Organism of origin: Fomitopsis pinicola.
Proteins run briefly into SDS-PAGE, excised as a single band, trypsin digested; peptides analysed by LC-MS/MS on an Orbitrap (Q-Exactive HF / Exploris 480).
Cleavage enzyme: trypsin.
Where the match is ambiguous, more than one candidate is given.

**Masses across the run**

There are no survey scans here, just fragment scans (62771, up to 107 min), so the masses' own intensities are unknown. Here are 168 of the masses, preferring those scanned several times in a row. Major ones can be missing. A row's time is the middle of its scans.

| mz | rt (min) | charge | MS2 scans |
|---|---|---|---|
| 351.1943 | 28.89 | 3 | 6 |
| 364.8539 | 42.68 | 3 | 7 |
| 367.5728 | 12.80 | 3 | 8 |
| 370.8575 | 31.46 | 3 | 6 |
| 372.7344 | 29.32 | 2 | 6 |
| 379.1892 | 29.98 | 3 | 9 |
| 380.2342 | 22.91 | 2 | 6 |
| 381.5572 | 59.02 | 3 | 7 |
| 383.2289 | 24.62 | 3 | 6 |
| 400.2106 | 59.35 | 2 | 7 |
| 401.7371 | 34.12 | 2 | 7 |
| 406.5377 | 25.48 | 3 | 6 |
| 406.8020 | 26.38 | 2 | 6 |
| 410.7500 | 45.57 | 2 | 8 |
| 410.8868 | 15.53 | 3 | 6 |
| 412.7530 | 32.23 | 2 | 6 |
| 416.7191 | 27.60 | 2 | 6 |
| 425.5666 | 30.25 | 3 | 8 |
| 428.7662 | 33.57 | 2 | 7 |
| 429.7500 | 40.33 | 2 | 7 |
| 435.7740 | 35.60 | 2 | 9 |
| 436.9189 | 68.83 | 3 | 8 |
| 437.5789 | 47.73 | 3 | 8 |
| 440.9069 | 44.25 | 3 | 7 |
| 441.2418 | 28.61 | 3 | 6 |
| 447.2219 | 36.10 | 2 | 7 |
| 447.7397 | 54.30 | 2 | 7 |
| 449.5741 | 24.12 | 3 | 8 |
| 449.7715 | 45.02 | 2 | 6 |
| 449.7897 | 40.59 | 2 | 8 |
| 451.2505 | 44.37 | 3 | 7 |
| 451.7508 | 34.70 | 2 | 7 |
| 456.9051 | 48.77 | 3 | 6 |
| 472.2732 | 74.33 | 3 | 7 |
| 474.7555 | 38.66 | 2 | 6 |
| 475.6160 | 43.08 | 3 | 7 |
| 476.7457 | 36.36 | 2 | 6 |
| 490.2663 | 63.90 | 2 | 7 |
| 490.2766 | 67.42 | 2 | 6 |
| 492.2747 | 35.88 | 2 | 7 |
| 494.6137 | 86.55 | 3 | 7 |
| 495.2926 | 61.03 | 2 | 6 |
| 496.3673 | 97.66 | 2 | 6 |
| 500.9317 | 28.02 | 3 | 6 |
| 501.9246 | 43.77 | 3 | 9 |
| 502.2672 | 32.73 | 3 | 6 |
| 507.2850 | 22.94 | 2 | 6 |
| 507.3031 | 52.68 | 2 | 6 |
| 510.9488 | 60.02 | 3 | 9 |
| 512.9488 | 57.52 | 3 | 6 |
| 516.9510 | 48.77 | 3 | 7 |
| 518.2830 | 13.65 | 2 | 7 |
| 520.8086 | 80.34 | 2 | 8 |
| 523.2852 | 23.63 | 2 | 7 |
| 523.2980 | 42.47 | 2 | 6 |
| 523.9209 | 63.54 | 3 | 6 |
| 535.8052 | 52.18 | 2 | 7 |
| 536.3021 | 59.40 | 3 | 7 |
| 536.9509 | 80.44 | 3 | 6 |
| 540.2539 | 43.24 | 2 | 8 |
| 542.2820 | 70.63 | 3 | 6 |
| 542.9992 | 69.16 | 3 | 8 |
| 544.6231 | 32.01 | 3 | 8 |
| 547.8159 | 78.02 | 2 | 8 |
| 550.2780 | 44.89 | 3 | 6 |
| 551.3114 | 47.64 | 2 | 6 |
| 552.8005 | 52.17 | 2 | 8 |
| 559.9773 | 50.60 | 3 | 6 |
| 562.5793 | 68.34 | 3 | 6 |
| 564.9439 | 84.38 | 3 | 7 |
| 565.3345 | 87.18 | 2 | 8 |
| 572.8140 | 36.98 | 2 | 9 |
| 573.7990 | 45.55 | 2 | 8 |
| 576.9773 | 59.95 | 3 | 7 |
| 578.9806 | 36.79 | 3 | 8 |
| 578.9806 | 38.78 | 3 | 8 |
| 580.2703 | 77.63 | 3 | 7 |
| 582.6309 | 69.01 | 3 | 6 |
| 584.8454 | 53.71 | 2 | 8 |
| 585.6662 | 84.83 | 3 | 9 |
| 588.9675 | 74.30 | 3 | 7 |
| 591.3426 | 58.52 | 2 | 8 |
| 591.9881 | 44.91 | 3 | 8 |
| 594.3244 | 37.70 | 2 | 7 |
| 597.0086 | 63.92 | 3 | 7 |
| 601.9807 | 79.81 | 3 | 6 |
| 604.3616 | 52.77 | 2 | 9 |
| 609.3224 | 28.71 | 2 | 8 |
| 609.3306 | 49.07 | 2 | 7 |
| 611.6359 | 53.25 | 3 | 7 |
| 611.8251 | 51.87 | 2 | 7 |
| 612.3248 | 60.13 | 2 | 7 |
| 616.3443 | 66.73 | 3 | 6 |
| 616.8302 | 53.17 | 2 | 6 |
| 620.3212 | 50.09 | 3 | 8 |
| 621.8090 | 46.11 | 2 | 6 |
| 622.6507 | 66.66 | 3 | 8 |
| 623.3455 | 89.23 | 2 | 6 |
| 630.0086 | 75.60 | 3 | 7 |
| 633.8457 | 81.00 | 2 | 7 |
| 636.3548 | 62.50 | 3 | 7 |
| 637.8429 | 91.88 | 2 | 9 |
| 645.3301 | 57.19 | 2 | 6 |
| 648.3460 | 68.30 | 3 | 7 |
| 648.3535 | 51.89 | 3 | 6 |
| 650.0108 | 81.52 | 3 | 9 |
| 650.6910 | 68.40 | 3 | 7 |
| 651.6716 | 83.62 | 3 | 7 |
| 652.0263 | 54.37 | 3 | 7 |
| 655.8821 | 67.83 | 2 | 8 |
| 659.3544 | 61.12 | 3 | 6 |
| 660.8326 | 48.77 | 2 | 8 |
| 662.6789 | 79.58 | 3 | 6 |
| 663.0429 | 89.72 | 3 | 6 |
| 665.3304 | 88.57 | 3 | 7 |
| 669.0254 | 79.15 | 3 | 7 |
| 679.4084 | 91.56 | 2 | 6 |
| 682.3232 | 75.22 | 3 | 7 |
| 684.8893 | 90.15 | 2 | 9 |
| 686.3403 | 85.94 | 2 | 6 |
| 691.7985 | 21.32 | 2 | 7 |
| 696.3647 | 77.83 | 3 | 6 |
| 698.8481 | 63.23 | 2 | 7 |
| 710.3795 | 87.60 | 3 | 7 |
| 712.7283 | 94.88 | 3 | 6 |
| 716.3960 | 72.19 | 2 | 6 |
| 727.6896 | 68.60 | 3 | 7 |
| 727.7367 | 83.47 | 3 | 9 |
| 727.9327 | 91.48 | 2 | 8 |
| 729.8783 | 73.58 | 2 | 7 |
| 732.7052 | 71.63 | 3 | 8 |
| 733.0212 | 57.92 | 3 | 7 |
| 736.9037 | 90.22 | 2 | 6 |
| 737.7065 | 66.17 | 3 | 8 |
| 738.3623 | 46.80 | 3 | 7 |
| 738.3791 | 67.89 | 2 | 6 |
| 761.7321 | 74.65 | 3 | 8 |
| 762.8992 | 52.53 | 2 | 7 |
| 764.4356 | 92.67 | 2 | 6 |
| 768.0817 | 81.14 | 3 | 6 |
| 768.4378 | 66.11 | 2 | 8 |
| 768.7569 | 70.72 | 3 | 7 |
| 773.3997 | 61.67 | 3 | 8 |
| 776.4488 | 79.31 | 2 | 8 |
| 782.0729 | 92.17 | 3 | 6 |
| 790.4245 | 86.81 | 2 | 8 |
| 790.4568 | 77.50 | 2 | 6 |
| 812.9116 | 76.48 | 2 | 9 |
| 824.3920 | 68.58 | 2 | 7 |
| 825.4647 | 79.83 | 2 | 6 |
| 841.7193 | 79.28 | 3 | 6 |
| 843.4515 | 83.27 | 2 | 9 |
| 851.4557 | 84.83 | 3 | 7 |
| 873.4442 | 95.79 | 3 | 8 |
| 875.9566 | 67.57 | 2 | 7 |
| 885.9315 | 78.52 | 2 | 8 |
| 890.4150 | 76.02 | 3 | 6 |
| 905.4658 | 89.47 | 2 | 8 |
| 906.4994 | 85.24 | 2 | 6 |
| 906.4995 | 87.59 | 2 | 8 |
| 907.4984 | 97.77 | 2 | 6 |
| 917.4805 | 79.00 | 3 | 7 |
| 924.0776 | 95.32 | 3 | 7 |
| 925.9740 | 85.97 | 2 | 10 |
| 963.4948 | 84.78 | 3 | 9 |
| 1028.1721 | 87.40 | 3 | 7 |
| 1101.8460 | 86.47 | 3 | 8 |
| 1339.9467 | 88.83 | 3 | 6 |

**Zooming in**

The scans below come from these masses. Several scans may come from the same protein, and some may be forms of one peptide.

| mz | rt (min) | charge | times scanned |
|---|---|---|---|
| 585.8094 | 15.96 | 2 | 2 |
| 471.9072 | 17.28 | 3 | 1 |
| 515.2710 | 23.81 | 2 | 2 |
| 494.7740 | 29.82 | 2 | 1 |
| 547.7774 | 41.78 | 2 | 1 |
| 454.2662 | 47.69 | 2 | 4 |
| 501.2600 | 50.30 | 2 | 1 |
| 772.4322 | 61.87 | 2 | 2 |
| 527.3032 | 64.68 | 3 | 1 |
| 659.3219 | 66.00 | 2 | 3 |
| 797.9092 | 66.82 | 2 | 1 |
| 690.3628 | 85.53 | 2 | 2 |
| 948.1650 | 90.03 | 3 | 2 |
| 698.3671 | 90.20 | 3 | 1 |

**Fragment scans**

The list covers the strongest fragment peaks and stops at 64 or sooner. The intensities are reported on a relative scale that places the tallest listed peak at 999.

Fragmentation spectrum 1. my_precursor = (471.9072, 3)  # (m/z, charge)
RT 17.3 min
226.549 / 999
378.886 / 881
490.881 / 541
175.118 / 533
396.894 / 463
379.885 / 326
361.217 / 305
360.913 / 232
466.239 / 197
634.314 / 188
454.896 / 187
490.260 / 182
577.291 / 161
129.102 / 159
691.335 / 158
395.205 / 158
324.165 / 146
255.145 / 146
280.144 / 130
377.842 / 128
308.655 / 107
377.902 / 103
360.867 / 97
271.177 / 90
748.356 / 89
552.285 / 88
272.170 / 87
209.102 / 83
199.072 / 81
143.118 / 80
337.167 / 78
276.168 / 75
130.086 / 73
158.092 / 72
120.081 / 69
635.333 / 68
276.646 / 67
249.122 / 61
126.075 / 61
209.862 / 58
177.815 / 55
Potential peptides:
1. SVHAALSGGGSESVR: 99%
Protein: Riboflavin synthase (FOMPIDRAFT_1025294, S8FDY5, Fomitopsis schrenkii)
Fragment annotation: 175.118 = y1 +R, 361.217 = y3 +SV, 490.260 = y4 +E, 577.291 = y5 +S, 634.314 = y6 +G, 691.335 = y7 +G, 748.356 = y8 +G, 324.165 = b3 +SVH, 395.205 = b4 +A, 466.239 = b5 +A, 158.092 = y1-17, 280.144 = y5-18^2, 308.655 = y6-18^2, 337.167 = y7-18^2

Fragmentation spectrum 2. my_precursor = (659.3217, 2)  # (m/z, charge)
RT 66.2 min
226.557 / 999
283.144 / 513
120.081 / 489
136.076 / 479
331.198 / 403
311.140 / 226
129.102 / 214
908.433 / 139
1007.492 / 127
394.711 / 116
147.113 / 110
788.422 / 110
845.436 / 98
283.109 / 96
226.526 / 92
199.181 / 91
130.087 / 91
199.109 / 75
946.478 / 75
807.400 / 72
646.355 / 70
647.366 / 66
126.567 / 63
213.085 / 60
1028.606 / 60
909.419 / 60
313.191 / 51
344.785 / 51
Potential peptides:
1. YFVTFDDVPSK: 99%
Protein: ABM domain-containing protein (FOMPIDRAFT_1026285, S8DL44, Fomitopsis schrenkii)
Fragment annotation: 147.113 = y1 +K, 331.198 = y3 +PS, 807.400 = y7, 908.433 = y8 +T, 1007.492 = y9 +V, 311.140 = b2 +YF, 129.102 = y1-18, 130.087 = y1-17, 313.191 = y3-18, 283.144 = a2, 120.081 = immonium F, 136.076 = immonium Y

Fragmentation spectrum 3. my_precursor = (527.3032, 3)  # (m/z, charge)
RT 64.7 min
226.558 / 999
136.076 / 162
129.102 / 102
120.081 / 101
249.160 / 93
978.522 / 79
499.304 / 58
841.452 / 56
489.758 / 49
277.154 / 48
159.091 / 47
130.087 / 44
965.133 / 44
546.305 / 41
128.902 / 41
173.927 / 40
Potential peptides:
1. LYLVIHNIDGPGLR: 90%
Protein: Origin recognition complex subunit 2 (FOMPIDRAFT_151736, S8E057, Fomitopsis schrenkii)
Fragment annotation: 499.304 = y5, 841.452 = y8 +NID, 978.522 = y9 +H, 489.758 = y9^2, 546.305 = y10^2 +I, 277.154 = b2 +LY, 249.160 = a2, 136.076 = immonium Y

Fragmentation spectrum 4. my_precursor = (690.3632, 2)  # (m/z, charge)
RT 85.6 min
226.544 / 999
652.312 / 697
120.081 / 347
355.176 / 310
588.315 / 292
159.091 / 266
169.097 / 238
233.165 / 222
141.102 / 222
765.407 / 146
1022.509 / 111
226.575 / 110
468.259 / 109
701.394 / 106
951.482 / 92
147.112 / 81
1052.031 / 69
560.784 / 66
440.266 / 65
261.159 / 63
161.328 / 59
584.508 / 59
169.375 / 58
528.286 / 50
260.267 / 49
Potential peptides: no reliable match

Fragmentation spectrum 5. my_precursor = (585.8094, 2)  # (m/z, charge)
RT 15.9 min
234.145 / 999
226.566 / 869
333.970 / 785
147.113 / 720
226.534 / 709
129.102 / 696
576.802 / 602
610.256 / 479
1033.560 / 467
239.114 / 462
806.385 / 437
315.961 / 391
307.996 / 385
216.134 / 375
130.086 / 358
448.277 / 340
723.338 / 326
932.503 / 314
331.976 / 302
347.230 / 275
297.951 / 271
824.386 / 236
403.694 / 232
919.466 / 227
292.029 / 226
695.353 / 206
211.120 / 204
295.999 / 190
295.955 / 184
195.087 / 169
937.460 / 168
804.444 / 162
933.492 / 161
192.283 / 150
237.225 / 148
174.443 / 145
Potential peptides:
1. HTQENITLSK: 99%
Protein: Riboflavin synthase (FOMPIDRAFT_1025294, S8FDY5, Fomitopsis schrenkii)
Fragment annotation: 147.113 = y1 +K, 234.145 = y2 +S, 347.230 = y3 +L, 448.277 = y4 +T, 804.444 = y7 +ENI, 932.503 = y8 +Q, 1033.560 = y9 +T, 239.114 = b2 +HT, 610.256 = b5 +QEN, 723.338 = b6 +I, 824.386 = b7 +T, 937.460 = b8 +L, 129.102 = y1-18, 130.086 = y1-17, 216.134 = y2-18, 806.385 = b7-18, 403.694 = b7-18^2, 919.466 = b8-18, 211.120 = a2, 576.802 = precursor-18^2

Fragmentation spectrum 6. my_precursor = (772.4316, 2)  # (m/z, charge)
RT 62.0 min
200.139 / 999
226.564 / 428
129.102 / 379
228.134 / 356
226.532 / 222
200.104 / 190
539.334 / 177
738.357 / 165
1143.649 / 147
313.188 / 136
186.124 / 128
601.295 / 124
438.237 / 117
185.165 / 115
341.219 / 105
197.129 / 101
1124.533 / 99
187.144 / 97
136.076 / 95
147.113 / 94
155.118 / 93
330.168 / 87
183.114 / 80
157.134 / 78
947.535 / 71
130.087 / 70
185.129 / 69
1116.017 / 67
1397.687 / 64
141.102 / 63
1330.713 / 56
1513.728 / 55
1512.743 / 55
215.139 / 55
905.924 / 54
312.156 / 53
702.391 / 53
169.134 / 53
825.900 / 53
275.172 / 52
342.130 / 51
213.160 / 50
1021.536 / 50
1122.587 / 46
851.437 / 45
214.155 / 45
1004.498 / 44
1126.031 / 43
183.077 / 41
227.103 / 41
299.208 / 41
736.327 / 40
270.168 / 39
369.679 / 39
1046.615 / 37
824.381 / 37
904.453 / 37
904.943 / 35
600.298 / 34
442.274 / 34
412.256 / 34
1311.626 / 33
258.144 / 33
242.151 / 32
Potential peptides:
1. ITDAPVTETAIATLK: 90%
Protein: ABM domain-containing protein (FOMPIDRAFT_1026285, S8DL44, Fomitopsis schrenkii)
Fragment annotation: 147.113 = y1 +K, 947.535 = y9, 1046.615 = y10 +V, 1143.649 = y11 +P, 215.139 = b2 +IT, 330.168 = b3 +D, 129.102 = y1-18, 130.087 = y1-17, 197.129 = b2-18, 312.156 = b3-18, 187.144 = a2

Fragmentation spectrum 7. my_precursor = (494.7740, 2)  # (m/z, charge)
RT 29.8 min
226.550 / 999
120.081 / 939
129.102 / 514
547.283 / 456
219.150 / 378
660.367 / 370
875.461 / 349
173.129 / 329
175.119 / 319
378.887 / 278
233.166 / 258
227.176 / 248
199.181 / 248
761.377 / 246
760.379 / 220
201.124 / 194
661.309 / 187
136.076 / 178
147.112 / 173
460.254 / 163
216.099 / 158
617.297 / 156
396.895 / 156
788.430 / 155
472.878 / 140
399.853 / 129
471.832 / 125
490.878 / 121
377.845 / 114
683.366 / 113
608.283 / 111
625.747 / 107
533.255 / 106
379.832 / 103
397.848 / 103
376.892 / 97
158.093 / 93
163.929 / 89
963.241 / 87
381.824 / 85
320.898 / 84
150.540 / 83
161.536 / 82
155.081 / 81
Potential peptides:
1. ISQISGLDR: 99%
Protein: U2A'/phosphoprotein 32 family A C-terminal domain-containing protein (FOMPIDRAFT_1155463, S8EN78, Fomitopsis schrenkii)
Fragment annotation: 175.119 = y1 +R, 460.254 = y4 +GLD, 547.283 = y5 +S, 660.367 = y6 +I, 788.430 = y7 +Q, 875.461 = y8 +S, 201.124 = b2 +IS, 158.093 = y1-17, 173.129 = a2

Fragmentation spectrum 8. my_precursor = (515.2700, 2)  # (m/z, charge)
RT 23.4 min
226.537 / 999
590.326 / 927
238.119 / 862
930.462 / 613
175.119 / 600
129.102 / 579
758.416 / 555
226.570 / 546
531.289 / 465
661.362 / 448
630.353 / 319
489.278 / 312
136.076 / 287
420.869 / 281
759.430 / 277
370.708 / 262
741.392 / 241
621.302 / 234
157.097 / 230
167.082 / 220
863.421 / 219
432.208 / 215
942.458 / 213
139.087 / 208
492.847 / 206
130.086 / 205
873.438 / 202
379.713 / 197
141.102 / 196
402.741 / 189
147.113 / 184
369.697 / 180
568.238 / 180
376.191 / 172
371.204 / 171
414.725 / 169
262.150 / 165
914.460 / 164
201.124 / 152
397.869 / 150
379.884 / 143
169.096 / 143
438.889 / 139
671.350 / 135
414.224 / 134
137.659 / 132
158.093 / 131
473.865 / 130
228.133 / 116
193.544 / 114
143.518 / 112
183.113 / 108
Potential peptides:
1. VGDQVNLER: 99%
Protein: Riboflavin synthase (FOMPIDRAFT_1025294, S8FDY5, Fomitopsis schrenkii)
Fragment annotation: 175.119 = y1 +R, 531.289 = y4 +NLE, 630.353 = y5 +V, 758.416 = y6 +Q, 379.713 = y6^2, 873.438 = y7 +D, 930.462 = y8 +G, 157.097 = b2 +VG, 158.093 = y1-17, 741.392 = y6-17, 370.708 = y6-18^2, 371.204 = y6-17^2, 139.087 = b2-18, 129.102 = a2

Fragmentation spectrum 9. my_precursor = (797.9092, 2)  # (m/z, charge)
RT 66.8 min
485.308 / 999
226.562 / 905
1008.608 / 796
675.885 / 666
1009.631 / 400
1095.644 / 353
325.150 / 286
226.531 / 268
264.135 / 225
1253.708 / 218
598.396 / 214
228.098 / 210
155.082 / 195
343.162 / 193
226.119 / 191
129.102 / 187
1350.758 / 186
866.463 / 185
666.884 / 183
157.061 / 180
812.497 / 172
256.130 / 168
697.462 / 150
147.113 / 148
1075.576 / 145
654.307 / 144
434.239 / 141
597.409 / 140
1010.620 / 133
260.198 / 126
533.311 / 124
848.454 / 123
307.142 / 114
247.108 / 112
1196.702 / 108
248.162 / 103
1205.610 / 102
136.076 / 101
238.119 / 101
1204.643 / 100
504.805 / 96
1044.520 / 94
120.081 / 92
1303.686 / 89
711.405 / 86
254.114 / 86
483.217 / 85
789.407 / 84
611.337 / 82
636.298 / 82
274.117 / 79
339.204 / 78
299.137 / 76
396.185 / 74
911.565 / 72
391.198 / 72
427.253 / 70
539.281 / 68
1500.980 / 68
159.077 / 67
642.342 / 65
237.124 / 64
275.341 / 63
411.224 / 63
Potential peptides:
1. QYVESQDLVVWTK: 90%
Protein: FAD/NAD(P)-binding domain-containing protein (DAEQUDRAFT_668652, A0A165QWY2, Daedalea quercina)
Fragment annotation: 147.113 = y1 +K, 248.162 = y2 +T, 434.239 = y3 +W, 533.311 = y4 +V, 1075.576 = y9, 1204.643 = y10 +E, 1303.686 = y11 +V, 391.198 = b3 +QYV, 129.102 = y1-18, 274.117 = b2-18, 1044.520 = b9-18, 264.135 = a2, 789.407 = precursor-17^2, 136.076 = immonium Y
Likely also present: SSAPGTSPVDVLPQLK, charge 2, m/z 798.44; its peaks: 260.198 = y2, 343.162 = b4, 485.308 = y4, 598.396 = y5, 697.462 = y6, 911.565 = y8, 1008.608 = y9, 1095.644 = y10, 1253.708 = y12, 1350.758 = y13

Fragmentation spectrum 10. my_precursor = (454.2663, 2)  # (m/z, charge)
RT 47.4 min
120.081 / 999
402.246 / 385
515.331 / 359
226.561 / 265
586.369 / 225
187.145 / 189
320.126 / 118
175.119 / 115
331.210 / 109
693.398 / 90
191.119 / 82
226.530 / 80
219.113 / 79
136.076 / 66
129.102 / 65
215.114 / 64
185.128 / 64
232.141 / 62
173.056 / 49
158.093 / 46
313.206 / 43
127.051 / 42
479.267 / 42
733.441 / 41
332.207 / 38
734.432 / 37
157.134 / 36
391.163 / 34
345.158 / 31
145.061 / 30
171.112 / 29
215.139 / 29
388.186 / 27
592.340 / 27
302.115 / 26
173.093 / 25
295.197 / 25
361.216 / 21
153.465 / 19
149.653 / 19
Potential peptides:
1. TLTIQGFK: 85%
Protein: Structural maintenance of chromosomes protein (DAEQUDRAFT_737112, A0A165RQL8, Daedalea quercina)
Fragment annotation: 479.267 = y4, 592.340 = y5 +I, 693.398 = y6 +T, 215.139 = b2 +TL, 129.102 = y1-18, 187.145 = a2, 120.081 = immonium F
Likely also present: GDFALAVGR, charge 2, m/z 453.25; its peaks: 173.056 = b2, 175.119 = y1, 232.141 = y2, 320.126 = b3, 331.210 = y3, 391.163 = b4, 402.246 = y4, 515.331 = y5, 586.369 = y6

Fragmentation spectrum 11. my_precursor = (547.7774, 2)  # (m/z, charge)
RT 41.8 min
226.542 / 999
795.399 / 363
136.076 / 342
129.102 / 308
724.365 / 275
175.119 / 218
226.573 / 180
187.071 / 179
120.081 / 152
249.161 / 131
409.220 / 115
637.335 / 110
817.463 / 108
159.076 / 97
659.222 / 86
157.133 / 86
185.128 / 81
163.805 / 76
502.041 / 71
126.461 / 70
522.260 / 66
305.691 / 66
Potential peptides:
1. GEIASIDAYR: 99%
Protein: Structural maintenance of chromosomes protein (DAEQUDRAFT_737112, A0A165RQL8, Daedalea quercina)
Fragment annotation: 175.119 = y1 +R, 409.220 = y3 +AY, 637.335 = y5 +ID, 724.365 = y6 +S, 795.399 = y7 +A, 187.071 = b2 +GE, 159.076 = a2, 157.133 = internal IA-28, 185.128 = internal IA, 136.076 = immonium Y

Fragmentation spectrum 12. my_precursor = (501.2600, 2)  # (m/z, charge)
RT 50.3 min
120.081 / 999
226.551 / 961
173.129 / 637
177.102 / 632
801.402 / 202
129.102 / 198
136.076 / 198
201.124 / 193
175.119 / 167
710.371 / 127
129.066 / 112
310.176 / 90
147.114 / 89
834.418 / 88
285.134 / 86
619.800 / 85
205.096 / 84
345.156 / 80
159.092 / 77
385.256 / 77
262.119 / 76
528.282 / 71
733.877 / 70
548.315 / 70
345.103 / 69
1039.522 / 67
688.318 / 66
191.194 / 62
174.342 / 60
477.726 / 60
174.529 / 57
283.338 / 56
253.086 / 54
Potential peptides:
1. TVLC(+57.02)AFYK: 99%
Protein: C3H1-type domain-containing protein (FOMPIDRAFT_1048583, S8EEV7, Fomitopsis schrenkii)
Fragment annotation: 147.114 = y1 +K, 310.176 = y2 +Y, 528.282 = y4 +AF, 688.318 = y5 +C(+57.02), 801.402 = y6 +L, 201.124 = b2 +TV, 129.102 = y1-18, 173.129 = a2, 120.081 = immonium F, 136.076 = immonium Y

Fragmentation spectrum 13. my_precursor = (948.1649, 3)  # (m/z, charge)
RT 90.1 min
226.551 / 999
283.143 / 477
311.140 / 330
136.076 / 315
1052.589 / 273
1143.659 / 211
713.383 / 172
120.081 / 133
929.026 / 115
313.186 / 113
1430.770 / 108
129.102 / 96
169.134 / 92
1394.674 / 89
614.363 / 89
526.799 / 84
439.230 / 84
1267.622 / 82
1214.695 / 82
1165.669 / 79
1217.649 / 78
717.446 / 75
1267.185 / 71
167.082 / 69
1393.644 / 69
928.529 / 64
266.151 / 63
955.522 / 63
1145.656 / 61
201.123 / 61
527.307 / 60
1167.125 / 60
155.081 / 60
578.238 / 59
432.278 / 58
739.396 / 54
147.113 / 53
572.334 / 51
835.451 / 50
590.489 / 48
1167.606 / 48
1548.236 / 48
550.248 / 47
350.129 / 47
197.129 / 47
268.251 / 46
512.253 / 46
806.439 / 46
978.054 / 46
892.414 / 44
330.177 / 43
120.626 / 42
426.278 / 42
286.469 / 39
Potential peptides:
1. YFVTFDDVPSKITDAPVTETAIATLK: 90%
Protein: ABM domain-containing protein (FOMPIDRAFT_1026285, S8DL44, Fomitopsis schrenkii)
Fragment annotation: 147.113 = y1 +K, 432.278 = y4 +ATL, 717.446 = y7 +TAI, 1143.659 = y11, 572.334 = y11^2, 1214.695 = y12 +A, 1430.770 = y14 +TD, 928.529 = y18^2, 978.054 = y19^2 +V, 311.140 = b2 +YF, 129.102 = y1-18, 283.143 = a2, 313.186 = internal PSK, 120.081 = immonium F, 136.076 = immonium Y, 929.026 = y18^2 isotope

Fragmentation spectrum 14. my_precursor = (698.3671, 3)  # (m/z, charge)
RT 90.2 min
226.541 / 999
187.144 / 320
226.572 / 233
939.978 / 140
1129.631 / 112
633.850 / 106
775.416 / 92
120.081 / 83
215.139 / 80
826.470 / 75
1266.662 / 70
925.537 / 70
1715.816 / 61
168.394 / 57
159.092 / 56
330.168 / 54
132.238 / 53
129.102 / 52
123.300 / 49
Potential peptides:
1. TLDVDPWHGFVSPPLLGSR: 90%
Protein: Uncharacterized protein (FOMPIDRAFT_1132248, S8DSB0, Fomitopsis schrenkii)
Fragment annotation: 826.470 = y8, 925.537 = y9 +V, 1129.631 = y11 +GF, 633.850 = y12^2 +H, 775.416 = y14^2 +PW, 939.978 = y17^2 +DVD, 215.139 = b2 +TL, 330.168 = b3 +D, 187.144 = a2, 120.081 = immonium F, 159.092 = immonium W

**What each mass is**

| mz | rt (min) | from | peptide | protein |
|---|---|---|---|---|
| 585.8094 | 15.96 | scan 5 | HTQENITLSK | Riboflavin synthase (S8FDY5) |
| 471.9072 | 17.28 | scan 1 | SVHAALSGGGSESVR | Riboflavin synthase (S8FDY5) |
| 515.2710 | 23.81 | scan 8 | VGDQVNLER | Riboflavin synthase (S8FDY5) |
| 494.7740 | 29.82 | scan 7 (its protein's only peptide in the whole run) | ISQISGLDR | U2A'/phosphoprotein 32 family A C-terminal domain-containing protein (S8EN78) (rests on one peptide) |
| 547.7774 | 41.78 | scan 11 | GEIASIDAYR | Structural maintenance of chromosomes protein (A0A165RQL8) |
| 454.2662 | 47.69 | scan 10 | TLTIQGFK | Structural maintenance of chromosomes protein (A0A165RQL8) |
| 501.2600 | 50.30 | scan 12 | TVLC(+57.02)AFYK | C3H1-type domain-containing protein (S8EEV7) |
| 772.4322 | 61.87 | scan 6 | ITDAPVTETAIATLK | ABM domain-containing protein (S8DL44) |
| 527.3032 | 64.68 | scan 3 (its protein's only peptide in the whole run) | LYLVIHNIDGPGLR | Origin recognition complex subunit 2 (S8E057) (rests on one peptide) |
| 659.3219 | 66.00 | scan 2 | YFVTFDDVPSK | ABM domain-containing protein (S8DL44) |
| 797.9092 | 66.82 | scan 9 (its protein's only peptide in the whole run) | QYVESQDLVVWTK | FAD/NAD(P)-binding domain-containing protein (A0A165QWY2) (rests on one peptide) |
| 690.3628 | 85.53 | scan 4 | unknown | - |
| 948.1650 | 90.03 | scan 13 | YFVTFDDVPSKITDAPVTETAIATLK | ABM domain-containing protein (S8DL44) |
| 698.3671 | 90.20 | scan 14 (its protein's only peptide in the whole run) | TLDVDPWHGFVSPPLLGSR | Uncharacterized protein (S8DSB0) (rests on one peptide) |

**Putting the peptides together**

- Scans 1, 5 and 8: 3 peptides of Riboflavin synthase (FOMPIDRAFT_1025294, S8FDY5, Fomitopsis schrenkii). These scans cover residues 82-90, 175-184 and 205-219 of its 236 residues.
- Scans 2, 6 and 13: 3 peptides of ABM domain-containing protein (FOMPIDRAFT_1026285, S8DL44, Fomitopsis schrenkii). These scans cover residues 90-115 of its 203 residues.
- Scans 10 and 11: 2 peptides of Structural maintenance of chromosomes protein (DAEQUDRAFT_737112, A0A165RQL8, Daedalea quercina). These scans cover residues 5-12 and 398-407 of its 1211 residues.